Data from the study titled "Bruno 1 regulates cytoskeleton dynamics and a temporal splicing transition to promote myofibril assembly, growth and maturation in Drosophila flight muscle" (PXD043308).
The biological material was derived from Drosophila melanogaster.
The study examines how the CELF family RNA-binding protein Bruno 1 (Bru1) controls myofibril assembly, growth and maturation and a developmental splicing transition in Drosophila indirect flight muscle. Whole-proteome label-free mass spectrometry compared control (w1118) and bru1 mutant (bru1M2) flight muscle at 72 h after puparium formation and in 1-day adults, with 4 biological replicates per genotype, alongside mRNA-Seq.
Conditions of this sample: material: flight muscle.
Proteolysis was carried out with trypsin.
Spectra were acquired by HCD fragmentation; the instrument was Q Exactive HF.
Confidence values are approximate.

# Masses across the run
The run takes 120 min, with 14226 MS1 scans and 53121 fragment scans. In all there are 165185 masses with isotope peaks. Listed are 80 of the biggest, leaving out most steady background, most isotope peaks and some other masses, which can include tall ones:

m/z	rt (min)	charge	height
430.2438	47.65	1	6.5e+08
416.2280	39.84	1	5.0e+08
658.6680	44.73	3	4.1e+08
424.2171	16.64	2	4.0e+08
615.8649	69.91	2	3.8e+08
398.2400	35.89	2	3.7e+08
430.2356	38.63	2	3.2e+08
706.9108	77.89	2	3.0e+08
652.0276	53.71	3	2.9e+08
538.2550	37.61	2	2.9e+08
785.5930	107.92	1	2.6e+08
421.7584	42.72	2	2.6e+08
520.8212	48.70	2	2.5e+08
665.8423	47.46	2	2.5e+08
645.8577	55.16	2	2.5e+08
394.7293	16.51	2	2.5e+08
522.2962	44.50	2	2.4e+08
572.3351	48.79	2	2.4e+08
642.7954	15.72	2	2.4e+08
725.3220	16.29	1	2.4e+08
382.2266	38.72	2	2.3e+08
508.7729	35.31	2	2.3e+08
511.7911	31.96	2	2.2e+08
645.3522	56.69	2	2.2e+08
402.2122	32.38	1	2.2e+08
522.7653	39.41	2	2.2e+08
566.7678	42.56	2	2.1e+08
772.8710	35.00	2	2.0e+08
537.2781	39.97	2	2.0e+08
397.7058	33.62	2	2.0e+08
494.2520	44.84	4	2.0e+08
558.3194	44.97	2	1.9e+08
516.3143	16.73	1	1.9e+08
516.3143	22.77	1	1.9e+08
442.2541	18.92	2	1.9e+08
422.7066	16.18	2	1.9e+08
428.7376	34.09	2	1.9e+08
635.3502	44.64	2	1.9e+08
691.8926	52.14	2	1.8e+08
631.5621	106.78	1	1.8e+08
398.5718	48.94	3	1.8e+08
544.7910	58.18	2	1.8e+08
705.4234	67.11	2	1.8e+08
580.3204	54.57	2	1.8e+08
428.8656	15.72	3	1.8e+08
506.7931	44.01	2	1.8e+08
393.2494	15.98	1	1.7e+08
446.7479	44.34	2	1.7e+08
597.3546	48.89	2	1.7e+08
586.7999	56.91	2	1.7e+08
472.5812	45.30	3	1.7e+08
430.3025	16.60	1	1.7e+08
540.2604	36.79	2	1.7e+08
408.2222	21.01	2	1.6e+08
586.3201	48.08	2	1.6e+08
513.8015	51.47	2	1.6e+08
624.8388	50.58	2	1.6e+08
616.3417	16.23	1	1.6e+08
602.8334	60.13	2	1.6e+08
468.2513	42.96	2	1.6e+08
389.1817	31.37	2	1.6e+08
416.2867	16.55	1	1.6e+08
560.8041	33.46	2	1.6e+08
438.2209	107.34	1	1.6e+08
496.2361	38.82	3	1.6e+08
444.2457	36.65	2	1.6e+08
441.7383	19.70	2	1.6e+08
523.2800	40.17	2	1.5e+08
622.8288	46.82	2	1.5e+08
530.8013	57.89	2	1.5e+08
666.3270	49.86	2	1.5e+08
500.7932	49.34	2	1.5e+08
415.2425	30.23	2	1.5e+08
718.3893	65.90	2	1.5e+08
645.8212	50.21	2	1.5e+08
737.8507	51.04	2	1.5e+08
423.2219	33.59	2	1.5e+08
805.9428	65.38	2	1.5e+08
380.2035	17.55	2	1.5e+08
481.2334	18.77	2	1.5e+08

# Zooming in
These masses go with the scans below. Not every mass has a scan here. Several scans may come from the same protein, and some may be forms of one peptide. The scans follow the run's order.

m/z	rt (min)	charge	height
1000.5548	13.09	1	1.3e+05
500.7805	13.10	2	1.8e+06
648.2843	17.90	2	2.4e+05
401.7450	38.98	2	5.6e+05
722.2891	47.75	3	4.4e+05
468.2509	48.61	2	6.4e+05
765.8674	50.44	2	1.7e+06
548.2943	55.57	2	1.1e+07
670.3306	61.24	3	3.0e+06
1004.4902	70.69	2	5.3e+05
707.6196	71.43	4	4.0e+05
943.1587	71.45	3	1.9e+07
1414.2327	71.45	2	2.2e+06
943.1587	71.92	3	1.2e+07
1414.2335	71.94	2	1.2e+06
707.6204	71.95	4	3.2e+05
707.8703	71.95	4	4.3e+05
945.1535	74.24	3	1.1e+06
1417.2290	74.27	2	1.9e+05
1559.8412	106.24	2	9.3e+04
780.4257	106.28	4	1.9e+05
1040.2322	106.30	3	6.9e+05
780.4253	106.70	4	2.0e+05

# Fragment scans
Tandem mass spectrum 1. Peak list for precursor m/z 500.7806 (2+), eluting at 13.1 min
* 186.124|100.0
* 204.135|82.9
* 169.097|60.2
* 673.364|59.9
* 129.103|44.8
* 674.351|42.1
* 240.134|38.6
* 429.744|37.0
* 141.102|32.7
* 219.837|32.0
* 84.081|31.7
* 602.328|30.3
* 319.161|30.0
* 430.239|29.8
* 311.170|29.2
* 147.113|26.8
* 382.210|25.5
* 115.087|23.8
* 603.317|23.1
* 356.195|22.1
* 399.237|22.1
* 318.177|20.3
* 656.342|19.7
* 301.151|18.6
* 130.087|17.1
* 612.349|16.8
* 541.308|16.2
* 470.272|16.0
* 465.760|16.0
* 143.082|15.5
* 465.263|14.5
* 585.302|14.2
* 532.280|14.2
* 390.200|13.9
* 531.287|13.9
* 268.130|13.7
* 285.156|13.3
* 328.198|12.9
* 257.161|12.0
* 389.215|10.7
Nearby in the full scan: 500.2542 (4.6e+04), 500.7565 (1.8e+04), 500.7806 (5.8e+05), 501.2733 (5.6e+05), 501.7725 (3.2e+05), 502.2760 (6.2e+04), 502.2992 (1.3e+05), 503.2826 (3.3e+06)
Candidate peptides:
- AAK(cam)AAAAANGK (confidence 90%)
Labelled peaks: 147.113 [y(1)], 204.135 [y(2)], 318.177 [y(3)], 389.215 [y(4)], 531.287 [y(6)], 602.328 [y(7)], 673.364 [y(8)], 429.744 [y(9) 2+], 465.263 [y(10) 2+], 143.082 [b(2)], 328.198 [b(3)], 399.237 [b(4)], 470.272 [b(5)], 541.308 [b(6)], 612.349 [b(7)], 129.103 [y(1)-H2O], 130.087 [y(1)-NH3], 186.124 [y(2)-H2O], 301.151 [y(3)-NH3], 585.302 [y(7)-NH3], 656.342 [y(8)-NH3], 311.170 [b(3)-NH3], 382.210 [b(4)-NH3], 115.087 [a(2)], 257.161 [internal-AK(cam)], 285.156 [internal-AAAA], 84.081 [K-NH3 immonium], 465.760 [y(10) 2+ iso1]

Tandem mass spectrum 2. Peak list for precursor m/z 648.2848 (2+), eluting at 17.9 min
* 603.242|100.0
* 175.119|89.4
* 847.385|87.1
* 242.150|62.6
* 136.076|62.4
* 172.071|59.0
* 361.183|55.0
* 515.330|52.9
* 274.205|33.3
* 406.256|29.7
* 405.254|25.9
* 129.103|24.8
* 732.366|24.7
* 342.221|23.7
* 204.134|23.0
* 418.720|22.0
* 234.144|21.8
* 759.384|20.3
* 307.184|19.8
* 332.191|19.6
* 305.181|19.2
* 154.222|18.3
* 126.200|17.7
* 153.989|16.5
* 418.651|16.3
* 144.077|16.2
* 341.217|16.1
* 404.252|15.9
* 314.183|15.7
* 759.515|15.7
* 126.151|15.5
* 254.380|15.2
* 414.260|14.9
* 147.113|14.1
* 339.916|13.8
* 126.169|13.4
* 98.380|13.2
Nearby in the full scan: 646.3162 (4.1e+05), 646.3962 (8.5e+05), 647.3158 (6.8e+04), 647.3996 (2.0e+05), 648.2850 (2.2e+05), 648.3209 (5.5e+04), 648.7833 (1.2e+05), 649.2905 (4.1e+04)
Candidate peptides:
- NGGGYDSNAQQGK (confidence 99%)
Labelled peaks: 147.113 [y(1)], 204.134 [y(2)], 332.191 [y(3)], 732.366 [y(7)], 847.385 [y(8)], 172.071 [b(2)], 129.103 [y(1)-H2O], 314.183 [y(3)-H2O], 144.077 [a(2)], 136.076 [Y immonium]

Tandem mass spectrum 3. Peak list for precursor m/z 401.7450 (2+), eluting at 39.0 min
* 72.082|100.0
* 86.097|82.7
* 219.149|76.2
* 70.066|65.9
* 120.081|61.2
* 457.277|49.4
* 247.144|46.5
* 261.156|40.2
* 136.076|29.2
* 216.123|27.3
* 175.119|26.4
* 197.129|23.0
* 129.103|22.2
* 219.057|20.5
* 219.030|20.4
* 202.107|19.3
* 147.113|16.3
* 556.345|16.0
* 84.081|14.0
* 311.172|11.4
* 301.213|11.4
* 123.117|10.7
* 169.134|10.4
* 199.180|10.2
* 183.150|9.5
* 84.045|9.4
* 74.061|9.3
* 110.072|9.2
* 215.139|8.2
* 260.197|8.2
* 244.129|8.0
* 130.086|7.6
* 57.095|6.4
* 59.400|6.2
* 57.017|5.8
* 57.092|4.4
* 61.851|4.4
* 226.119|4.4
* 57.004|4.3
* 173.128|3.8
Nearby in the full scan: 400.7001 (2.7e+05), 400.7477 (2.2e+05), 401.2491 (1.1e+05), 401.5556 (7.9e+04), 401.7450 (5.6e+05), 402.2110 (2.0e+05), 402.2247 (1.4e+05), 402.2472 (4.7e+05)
Candidate peptides:
- VFVPVNK (confidence 95%)
Labelled peaks: 147.113 [y(1)], 261.156 [y(2)], 457.277 [y(4)], 556.345 [y(5)], 247.144 [b(2)], 129.103 [y(1)-H2O], 130.086 [y(1)-NH3], 244.129 [y(2)-NH3], 219.149 [a(2)], 169.134 [internal-VP-CO], 197.129 [internal-VP], 311.172 [internal-PVN], 70.066 [P immonium], 72.082 [V immonium], 84.081 [K-NH3 immonium], 120.081 [F immonium]

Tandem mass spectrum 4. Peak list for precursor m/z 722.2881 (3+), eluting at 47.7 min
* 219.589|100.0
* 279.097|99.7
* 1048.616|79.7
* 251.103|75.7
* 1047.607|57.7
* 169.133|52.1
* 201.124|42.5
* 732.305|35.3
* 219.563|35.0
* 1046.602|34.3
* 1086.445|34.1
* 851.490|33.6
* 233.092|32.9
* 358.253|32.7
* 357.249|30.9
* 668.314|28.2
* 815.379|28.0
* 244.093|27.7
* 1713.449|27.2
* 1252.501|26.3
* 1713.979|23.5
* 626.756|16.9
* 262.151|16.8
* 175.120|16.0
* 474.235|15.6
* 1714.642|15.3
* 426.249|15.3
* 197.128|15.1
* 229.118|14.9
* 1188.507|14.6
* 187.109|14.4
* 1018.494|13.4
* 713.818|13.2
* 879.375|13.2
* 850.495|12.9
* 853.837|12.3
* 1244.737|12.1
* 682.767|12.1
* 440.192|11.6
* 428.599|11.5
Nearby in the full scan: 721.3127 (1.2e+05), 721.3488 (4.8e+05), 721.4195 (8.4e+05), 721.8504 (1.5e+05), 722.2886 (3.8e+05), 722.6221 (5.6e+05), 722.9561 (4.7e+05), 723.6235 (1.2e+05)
Candidate peptides:
- YDVQDYESGNDFGHM(ox)ESR (confidence 90%)
Labelled peaks: 175.120 [y(1)], 262.151 [y(2)], 732.305 [y(6)], 879.375 [y(7)], 440.192 [y(7) 2+], 1252.501 [y(11)], 626.756 [y(11) 2+], 279.097 [b(2)], 668.314 [y(6)-CH4SO], 815.379 [y(7)-CH4SO], 1188.507 [y(11)-CH4SO], 682.767 [y(12)-NH3 2+], 251.103 [a(2)]

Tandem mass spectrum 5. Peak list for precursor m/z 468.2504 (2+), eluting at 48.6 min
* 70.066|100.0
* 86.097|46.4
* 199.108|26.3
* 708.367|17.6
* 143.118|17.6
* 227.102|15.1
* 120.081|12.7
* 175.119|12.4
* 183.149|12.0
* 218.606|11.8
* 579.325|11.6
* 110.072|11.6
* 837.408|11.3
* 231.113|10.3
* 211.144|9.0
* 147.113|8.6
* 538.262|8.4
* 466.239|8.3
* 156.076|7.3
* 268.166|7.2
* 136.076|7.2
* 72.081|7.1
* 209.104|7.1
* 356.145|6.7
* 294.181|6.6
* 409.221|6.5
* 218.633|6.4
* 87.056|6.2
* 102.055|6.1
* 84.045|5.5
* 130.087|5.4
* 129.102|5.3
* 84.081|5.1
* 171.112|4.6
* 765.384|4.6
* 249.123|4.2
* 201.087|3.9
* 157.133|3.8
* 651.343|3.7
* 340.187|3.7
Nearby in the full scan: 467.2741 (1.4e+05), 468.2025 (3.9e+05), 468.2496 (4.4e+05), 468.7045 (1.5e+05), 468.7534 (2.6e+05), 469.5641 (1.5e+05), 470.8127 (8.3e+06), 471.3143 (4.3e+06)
Candidate peptides:
- GLNLEAYR (confidence 99%)
Labelled peaks: 175.119 [y(1)], 409.221 [y(3)], 538.262 [y(4)], 651.343 [y(5)], 765.384 [y(6)], 171.112 [b(2)], 143.118 [a(2)], 84.045 [E-H2O immonium], 86.097 [L/I immonium], 87.056 [N immonium], 102.055 [E immonium], 136.076 [Y immonium]

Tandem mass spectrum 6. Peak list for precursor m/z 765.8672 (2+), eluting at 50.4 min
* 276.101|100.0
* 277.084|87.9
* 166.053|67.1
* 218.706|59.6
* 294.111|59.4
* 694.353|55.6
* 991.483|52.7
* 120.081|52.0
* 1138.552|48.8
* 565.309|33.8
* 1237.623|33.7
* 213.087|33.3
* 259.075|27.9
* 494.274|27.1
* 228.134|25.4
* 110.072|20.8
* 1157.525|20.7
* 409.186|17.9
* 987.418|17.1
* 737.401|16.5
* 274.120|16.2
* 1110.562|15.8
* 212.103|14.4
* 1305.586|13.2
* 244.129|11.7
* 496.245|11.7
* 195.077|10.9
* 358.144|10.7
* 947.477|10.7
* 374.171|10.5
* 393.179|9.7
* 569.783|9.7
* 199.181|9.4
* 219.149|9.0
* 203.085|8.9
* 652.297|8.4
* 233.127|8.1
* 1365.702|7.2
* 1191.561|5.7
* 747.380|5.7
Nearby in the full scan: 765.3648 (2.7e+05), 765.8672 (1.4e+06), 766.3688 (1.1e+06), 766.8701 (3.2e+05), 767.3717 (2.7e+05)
Candidate peptides:
- TAAIHAEAPEFVQM(ox) (confidence 99%)
Labelled peaks: 166.053 [y(1)], 294.111 [y(2)], 393.179 [y(3)], 244.129 [b(3)], 494.274 [b(5)], 565.309 [b(6)], 694.353 [b(7)], 991.483 [b(10)], 496.245 [b(10) 2+], 1138.552 [b(11)], 569.783 [b(11) 2+], 1237.623 [b(12)], 276.101 [y(2)-H2O], 277.084 [y(2)-NH3], 747.380 [b(8)-H2O], 1110.562 [a(11)], 228.134 [internal-VQ], 374.171 [internal-PEF], 409.186 [internal-HAEA], 110.072 [H immonium], 120.081 [F immonium]

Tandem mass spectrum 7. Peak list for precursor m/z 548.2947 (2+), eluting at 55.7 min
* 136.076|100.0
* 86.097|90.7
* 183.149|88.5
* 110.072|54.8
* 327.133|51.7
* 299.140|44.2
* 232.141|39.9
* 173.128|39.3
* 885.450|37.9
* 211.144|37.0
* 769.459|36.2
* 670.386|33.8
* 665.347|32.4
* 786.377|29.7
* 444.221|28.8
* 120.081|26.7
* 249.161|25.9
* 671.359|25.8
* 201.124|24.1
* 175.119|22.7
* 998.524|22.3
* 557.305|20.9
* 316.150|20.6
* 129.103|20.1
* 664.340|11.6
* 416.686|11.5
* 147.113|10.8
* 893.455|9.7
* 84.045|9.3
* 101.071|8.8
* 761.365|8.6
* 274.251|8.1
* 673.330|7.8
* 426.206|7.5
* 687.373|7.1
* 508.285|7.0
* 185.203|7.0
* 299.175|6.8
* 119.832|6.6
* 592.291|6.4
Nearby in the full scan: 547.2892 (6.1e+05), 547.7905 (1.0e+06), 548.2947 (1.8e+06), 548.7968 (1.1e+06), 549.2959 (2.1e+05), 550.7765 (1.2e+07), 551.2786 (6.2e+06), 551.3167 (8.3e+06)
Candidate peptides:
- YYVLLPDGR (confidence 99%)
Labelled peaks: 175.119 [y(1)], 232.141 [y(2)], 444.221 [y(4)], 557.305 [y(5)], 670.386 [y(6)], 769.459 [y(7)], 327.133 [b(2)], 426.206 [b(3)], 299.140 [a(2)], 183.149 [internal-LP-CO], 211.144 [internal-LP], 86.097 [L/I immonium], 136.076 [Y immonium]

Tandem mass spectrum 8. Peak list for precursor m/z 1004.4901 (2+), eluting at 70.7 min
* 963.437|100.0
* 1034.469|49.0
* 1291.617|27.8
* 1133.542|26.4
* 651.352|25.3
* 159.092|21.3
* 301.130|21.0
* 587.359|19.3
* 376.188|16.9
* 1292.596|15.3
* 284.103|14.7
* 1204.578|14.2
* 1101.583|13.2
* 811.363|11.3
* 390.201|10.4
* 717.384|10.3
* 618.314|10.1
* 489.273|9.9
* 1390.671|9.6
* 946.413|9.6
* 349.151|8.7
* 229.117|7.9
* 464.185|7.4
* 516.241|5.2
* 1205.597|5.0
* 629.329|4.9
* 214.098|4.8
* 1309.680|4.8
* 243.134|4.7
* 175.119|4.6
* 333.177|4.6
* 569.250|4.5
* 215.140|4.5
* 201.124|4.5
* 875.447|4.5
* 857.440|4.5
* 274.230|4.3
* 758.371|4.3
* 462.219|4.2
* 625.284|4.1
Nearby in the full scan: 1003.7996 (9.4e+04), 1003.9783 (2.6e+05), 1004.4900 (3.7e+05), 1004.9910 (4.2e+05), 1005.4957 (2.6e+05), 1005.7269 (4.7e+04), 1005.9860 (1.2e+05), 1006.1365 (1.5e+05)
Candidate peptides:
- DLFLEVSAVAPPAEC(cam)YAR (confidence 90%)
Labelled peaks: 175.119 [y(1)], 569.250 [y(4)], 963.437 [y(8)], 1034.469 [y(9)], 1133.542 [y(10)], 1204.578 [y(11)], 1291.617 [y(12)], 1390.671 [y(13)], 229.117 [b(2)], 376.188 [b(3)], 489.273 [b(4)], 618.314 [b(5)], 717.384 [b(6)], 875.447 [b(8)], 946.413 [y(8)-NH3], 857.440 [b(8)-H2O], 201.124 [a(2)], 215.140 [internal-LE-CO], 243.134 [internal-LE], 390.201 [internal-FLE]

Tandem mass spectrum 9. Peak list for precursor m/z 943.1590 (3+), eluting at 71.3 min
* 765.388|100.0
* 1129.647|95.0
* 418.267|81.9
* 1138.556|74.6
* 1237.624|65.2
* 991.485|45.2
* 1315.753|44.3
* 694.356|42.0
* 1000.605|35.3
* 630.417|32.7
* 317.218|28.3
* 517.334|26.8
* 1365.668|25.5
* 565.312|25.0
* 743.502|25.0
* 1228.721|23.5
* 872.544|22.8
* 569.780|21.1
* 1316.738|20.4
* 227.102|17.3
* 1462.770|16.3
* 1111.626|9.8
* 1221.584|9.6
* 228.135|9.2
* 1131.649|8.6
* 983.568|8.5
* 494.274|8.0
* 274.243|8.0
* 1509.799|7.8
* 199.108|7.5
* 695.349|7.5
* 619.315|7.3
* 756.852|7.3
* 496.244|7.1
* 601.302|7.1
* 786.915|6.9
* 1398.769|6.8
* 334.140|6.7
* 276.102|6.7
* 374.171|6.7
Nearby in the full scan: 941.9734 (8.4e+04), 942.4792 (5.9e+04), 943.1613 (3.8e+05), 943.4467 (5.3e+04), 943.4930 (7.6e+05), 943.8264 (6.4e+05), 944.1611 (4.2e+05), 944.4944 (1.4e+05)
Relative to scan 6, this peptide measures about 1296.74 Da heavier. Shared peaks include that scan's b(5), b(6), b(7), b(10), b(10) 2+, b(11), b(11) 2+ and b(12). Shifted by that mass: that scan's y(1) to 1462.770 (y(13) here).
Candidate peptides:
- TAAIHAEAPEFVQM(ox)SVEQEILVTGIK (confidence 99%)
Labelled peaks: 317.218 [y(3)], 418.267 [y(4)], 517.334 [y(5)], 630.417 [y(6)], 743.502 [y(7)], 872.544 [y(8)], 1000.605 [y(9)], 1129.647 [y(10)], 1228.721 [y(11)], 1315.753 [y(12)], 1462.770 [y(13)], 494.274 [b(5)], 565.312 [b(6)], 694.356 [b(7)], 765.388 [b(8)], 991.485 [b(10)], 496.244 [b(10) 2+], 1138.556 [b(11)], 569.780 [b(11) 2+], 1237.624 [b(12)], 619.315 [b(12) 2+], 1365.668 [b(13)], 756.852 [b(14) 2+], 983.568 [y(9)-NH3], 1111.626 [y(10)-H2O], 786.915 [y(14)-H2O 2+], 199.108 [internal-PE-CO], 227.102 [internal-PE], 228.135 [internal-VQ], 276.102 [internal-QM(ox)], 374.171 [internal-PEF], 601.302 [internal-PEFVQ]

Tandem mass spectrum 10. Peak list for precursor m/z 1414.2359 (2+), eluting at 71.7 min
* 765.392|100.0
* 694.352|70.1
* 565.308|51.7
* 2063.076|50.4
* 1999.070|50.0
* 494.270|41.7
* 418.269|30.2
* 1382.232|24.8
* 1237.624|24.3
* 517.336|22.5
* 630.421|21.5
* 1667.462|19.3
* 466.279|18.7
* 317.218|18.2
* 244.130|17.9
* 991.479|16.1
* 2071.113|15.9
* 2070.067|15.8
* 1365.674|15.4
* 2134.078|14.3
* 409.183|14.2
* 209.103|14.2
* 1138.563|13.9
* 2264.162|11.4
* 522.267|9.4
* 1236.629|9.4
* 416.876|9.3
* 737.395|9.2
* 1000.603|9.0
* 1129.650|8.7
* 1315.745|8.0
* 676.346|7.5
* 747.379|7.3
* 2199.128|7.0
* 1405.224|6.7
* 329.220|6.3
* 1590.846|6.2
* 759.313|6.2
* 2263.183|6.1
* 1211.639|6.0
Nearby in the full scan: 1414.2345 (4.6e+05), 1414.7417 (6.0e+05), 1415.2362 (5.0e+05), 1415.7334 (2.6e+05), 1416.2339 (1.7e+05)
The same neutral mass as scan 9, at another charge and at about the same time. Shared peaks include scan 9's b(13), y(3), y(4), y(5), y(6), y(9), y(10) and y(12).
Candidate peptides:
- TAAIHAEAPEFVQM(ox)SVEQEILVTGIK (confidence 99%)
Labelled peaks: 317.218 [y(3)], 418.269 [y(4)], 517.336 [y(5)], 630.421 [y(6)], 1000.603 [y(9)], 1129.650 [y(10)], 1315.745 [y(12)], 1590.846 [y(14)], 2063.076 [y(18)], 2263.183 [y(20)], 244.130 [b(3)], 494.270 [b(5)], 565.308 [b(6)], 694.352 [b(7)], 765.392 [b(8)], 991.479 [b(10)], 1138.563 [b(11)], 1237.624 [b(12)], 1365.674 [b(13)], 1999.070 [y(18)-CH4SO], 676.346 [b(7)-H2O], 747.379 [b(8)-H2O], 466.279 [a(5)], 737.395 [a(8)], 1382.232 [precursor-CH4SO 2+], 1405.224 [precursor-H2O 2+], 209.103 [internal-HA], 409.183 [internal-HAEA]

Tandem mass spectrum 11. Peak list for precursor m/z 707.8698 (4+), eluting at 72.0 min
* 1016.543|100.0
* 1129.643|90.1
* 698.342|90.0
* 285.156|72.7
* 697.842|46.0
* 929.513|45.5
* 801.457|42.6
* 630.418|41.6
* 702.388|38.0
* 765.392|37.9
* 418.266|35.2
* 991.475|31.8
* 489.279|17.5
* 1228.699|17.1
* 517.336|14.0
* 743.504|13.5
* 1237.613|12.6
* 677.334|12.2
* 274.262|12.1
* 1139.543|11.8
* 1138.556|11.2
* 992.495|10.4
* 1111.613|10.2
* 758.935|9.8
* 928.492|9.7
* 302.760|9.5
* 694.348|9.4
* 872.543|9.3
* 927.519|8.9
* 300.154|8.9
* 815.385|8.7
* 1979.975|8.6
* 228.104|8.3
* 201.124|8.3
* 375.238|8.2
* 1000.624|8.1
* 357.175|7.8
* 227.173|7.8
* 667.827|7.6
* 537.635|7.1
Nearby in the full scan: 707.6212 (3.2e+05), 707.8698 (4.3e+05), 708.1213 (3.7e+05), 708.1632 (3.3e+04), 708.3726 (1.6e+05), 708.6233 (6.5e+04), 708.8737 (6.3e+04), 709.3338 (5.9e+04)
Candidate peptides:
- TAAIHAEAPEFVQM(ox)SVEQEILVTGIK selected as M+1 (confidence 90%)
Labelled peaks: 418.266 [y(4)], 517.336 [y(5)], 630.418 [y(6)], 743.504 [y(7)], 872.543 [y(8)], 1129.643 [y(10)], 1228.699 [y(11)], 694.348 [b(7)], 765.392 [b(8)], 991.475 [b(10)], 1138.556 [b(11)], 1237.613 [b(12)], 201.124 [y(4)-NH3 2+], 357.175 [internal-VEQ]

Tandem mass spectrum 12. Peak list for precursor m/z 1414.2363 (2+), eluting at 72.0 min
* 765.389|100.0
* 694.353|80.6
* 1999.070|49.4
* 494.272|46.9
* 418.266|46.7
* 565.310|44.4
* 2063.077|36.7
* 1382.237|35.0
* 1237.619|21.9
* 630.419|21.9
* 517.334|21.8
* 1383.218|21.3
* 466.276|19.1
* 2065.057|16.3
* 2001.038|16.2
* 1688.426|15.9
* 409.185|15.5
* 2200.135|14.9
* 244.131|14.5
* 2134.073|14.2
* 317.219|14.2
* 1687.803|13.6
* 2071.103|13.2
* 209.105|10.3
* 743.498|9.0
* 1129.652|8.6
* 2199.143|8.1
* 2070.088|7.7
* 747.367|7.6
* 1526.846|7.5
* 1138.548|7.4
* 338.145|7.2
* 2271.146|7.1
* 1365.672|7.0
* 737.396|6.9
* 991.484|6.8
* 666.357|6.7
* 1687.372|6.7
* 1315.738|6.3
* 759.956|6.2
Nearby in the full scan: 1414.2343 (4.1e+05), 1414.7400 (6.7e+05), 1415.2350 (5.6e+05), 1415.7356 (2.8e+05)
Same precursor as scan 10 and at about the same time. Recurring here: that scan's b(13), y(3), y(4), y(5), y(6), y(10), y(12) and y(18).
Candidate peptides:
- TAAIHAEAPEFVQM(ox)SVEQEILVTGIK (confidence 99%)
Labelled peaks: 317.219 [y(3)], 418.266 [y(4)], 517.334 [y(5)], 630.419 [y(6)], 743.498 [y(7)], 1129.652 [y(10)], 1315.738 [y(12)], 2063.077 [y(18)], 244.131 [b(3)], 494.272 [b(5)], 565.310 [b(6)], 694.353 [b(7)], 765.389 [b(8)], 991.484 [b(10)], 1138.548 [b(11)], 1237.619 [b(12)], 1365.672 [b(13)], 1526.846 [y(14)-CH4SO], 1999.070 [y(18)-CH4SO], 2199.143 [y(20)-CH4SO], 466.276 [a(5)], 666.357 [a(7)], 737.396 [a(8)], 1382.237 [precursor-CH4SO 2+], 209.105 [internal-HA], 338.145 [internal-HAE], 409.185 [internal-HAEA], 2200.135 [y(20)-CH4SO iso1]

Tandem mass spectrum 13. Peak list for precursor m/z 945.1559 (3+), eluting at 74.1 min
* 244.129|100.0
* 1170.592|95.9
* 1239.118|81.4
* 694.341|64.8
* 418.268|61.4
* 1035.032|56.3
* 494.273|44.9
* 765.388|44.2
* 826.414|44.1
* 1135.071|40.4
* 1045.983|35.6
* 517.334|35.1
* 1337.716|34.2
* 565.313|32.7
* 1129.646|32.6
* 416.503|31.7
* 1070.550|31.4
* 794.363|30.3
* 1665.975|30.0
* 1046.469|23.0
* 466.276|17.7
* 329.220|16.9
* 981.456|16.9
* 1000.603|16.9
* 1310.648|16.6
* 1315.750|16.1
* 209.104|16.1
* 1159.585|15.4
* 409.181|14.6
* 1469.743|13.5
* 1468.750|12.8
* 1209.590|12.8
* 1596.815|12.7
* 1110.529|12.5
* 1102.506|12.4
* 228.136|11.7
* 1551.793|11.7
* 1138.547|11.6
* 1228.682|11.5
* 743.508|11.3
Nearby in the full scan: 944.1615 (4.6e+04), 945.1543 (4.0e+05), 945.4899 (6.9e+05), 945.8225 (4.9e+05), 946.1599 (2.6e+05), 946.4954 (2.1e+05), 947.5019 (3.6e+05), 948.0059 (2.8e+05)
Candidate peptides: none found

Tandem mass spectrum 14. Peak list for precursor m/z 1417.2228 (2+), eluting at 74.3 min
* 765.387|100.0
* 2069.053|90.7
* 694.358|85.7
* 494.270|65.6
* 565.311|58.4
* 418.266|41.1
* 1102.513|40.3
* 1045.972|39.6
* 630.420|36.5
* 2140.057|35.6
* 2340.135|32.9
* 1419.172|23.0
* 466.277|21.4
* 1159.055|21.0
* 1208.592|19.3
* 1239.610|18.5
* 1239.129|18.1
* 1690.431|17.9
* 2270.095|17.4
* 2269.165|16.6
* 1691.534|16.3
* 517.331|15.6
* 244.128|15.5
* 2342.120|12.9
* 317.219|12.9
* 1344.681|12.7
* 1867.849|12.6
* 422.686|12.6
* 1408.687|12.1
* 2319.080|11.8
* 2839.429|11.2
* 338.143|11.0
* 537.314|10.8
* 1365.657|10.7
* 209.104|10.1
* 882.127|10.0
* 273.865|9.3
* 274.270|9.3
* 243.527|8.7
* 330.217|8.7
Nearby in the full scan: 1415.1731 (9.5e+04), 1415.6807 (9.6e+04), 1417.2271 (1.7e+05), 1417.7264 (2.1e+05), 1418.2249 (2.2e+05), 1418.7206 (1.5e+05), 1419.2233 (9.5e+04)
Candidate peptides:
- TAAIHAEAPEFVQMSVEQEILVTGIK, carrying a sodium ion in place of a proton (+21.982 Da) at an undetermined site (confidence 40%)
Labelled peaks: 317.219 [y(3)], 418.266 [y(4)], 517.331 [y(5)], 630.420 [y(6)], 2069.053 [y(18)], 2140.057 [y(19)], 2269.165 [y(20)], 2340.135 [y(21)], 1239.129 [y(22) 2+], 244.128 [b(3)], 494.270 [b(5)], 565.311 [b(6)], 694.358 [b(7)], 765.387 [b(8)], 1365.657 [b(13)], 1045.972 [b(19) 2+], 1102.513 [b(20) 2+], 1159.055 [b(21) 2+], 1208.592 [b(22) 2+], 466.277 [a(5)], 537.314 [a(6)], 1408.687 [precursor-NH3 2+], 209.104 [internal-HA], 338.143 [internal-HAE]

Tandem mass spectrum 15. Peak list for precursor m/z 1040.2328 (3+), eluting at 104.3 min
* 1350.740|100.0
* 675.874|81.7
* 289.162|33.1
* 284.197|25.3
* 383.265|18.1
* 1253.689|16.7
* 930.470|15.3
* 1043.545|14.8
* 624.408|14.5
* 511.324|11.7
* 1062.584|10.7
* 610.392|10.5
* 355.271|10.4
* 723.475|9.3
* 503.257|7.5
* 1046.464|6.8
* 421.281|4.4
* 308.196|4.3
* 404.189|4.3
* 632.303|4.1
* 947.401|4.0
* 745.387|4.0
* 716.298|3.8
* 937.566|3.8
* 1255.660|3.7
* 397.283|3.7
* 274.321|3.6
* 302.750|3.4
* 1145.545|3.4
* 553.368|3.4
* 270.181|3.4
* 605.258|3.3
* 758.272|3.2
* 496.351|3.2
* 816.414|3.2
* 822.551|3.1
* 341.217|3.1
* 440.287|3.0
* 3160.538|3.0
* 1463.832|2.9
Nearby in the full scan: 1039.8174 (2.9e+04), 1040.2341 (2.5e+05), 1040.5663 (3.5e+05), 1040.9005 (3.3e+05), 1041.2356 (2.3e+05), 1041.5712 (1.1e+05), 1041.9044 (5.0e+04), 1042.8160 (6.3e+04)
Candidate peptides:
- IVAVIGAVVDVQFDDNLPPILNALEVDNR (confidence 99%)
Labelled peaks: 289.162 [y(2)], 404.189 [y(3)], 503.257 [y(4)], 632.303 [y(5)], 745.387 [y(6)], 816.414 [y(7)], 930.470 [y(8)], 1043.545 [y(9)], 1253.689 [y(11)], 1350.740 [y(12)], 675.874 [y(12) 2+], 1463.832 [y(13)], 284.197 [b(3)], 383.265 [b(4)], 496.351 [b(5)], 553.368 [b(6)], 624.408 [b(7)], 723.475 [b(8)], 822.551 [b(9)], 937.566 [b(10)], 355.271 [a(4)], 270.181 [internal-VAV], 308.196 [internal-LPP], 341.217 [internal-ILN], 421.281 [internal-LPPI]

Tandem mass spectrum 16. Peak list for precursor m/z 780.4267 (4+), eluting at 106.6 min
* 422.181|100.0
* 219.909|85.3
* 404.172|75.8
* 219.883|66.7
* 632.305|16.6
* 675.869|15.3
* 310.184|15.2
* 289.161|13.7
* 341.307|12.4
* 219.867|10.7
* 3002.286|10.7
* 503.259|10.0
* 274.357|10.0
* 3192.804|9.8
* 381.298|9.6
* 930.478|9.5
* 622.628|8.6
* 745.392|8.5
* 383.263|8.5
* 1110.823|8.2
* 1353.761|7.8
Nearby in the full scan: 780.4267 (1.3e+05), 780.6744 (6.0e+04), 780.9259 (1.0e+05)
The same neutral mass as scan 15, in a different charge state, but 2 min later. Recurring here: that scan's b(4), y(2), y(4), y(5), y(6), y(8) and y(12) 2+.
Candidate peptides:
- IVAVIGAVVDVQFDDNLPPILNALEVDNR (confidence 90%)
Labelled peaks: 289.161 [y(2)], 503.259 [y(4)], 632.305 [y(5)], 745.392 [y(6)], 930.478 [y(8)], 675.869 [y(12) 2+], 383.263 [b(4)]

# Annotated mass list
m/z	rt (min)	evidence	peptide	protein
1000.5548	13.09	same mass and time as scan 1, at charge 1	AAK(cam)AAAAANGK	ATPsynbeta
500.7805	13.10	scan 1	AAK(cam)AAAAANGK	ATPsynbeta
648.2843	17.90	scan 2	NGGGYDSNAQQGK	Cpr56F
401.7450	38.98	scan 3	VFVPVNK	a variant or close relative of FI20702p1 (I7DBA0)
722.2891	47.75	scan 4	YDVQDYESGNDFGHM(ox)ESR	Cpr56F
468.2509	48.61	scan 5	GLNLEAYR	FI20702p1 (I7DBA0)
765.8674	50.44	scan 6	TAAIHAEAPEFVQM(ox)	ATPsynbeta
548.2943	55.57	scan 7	YYVLLPDGR	Cpr56F
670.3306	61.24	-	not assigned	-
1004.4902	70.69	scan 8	DLFLEVSAVAPPAEC(cam)YAR	a variant or close relative of FI20702p1 (I7DBA0)
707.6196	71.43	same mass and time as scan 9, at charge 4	TAAIHAEAPEFVQM(ox)SVEQEILVTGIK	ATPsynbeta
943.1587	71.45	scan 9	TAAIHAEAPEFVQM(ox)SVEQEILVTGIK	ATPsynbeta
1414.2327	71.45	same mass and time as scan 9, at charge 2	TAAIHAEAPEFVQM(ox)SVEQEILVTGIK	ATPsynbeta
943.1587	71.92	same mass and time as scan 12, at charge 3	TAAIHAEAPEFVQM(ox)SVEQEILVTGIK	ATPsynbeta
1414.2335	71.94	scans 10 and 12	TAAIHAEAPEFVQM(ox)SVEQEILVTGIK	ATPsynbeta
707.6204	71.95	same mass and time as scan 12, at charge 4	TAAIHAEAPEFVQM(ox)SVEQEILVTGIK	ATPsynbeta
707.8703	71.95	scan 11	TAAIHAEAPEFVQM(ox)SVEQEILVTGIK selected as M+1	ATPsynbeta
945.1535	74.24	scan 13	not assigned	-
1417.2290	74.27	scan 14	TAAIHAEAPEFVQMSVEQEILVTGIK, carrying a sodium ion in place of a proton (+21.982 Da) at an undetermined site (only a guess)	ATPsynbeta, if the peptide is right
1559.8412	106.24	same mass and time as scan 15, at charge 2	IVAVIGAVVDVQFDDNLPPILNALEVDNR	ATPsynbeta
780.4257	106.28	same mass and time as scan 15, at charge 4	IVAVIGAVVDVQFDDNLPPILNALEVDNR	ATPsynbeta
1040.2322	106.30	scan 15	IVAVIGAVVDVQFDDNLPPILNALEVDNR	ATPsynbeta
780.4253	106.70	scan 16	IVAVIGAVVDVQFDDNLPPILNALEVDNR	ATPsynbeta

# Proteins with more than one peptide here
- Scans 1, 6, 9, 10, 11, 12, 15 and 16: 4 peptides of ATP synthase subunit beta, mitochondrial (ATPsynbeta, Q05825). These scans cover residues 29-68 and 140-165 of its 505 residues. Scan 14 may belong here too.
- Scans 2, 4 and 7: 3 peptides of Cuticular protein 56F (Cpr56F, Q7JZJ3). These scans cover residues 132-149, 158-166 and 201-213 of its 217 residues.
- Scans 3, 5 and 8: 3 peptides of FI20702p1 (CG4021-RA, I7DBA0) or of its close relatives.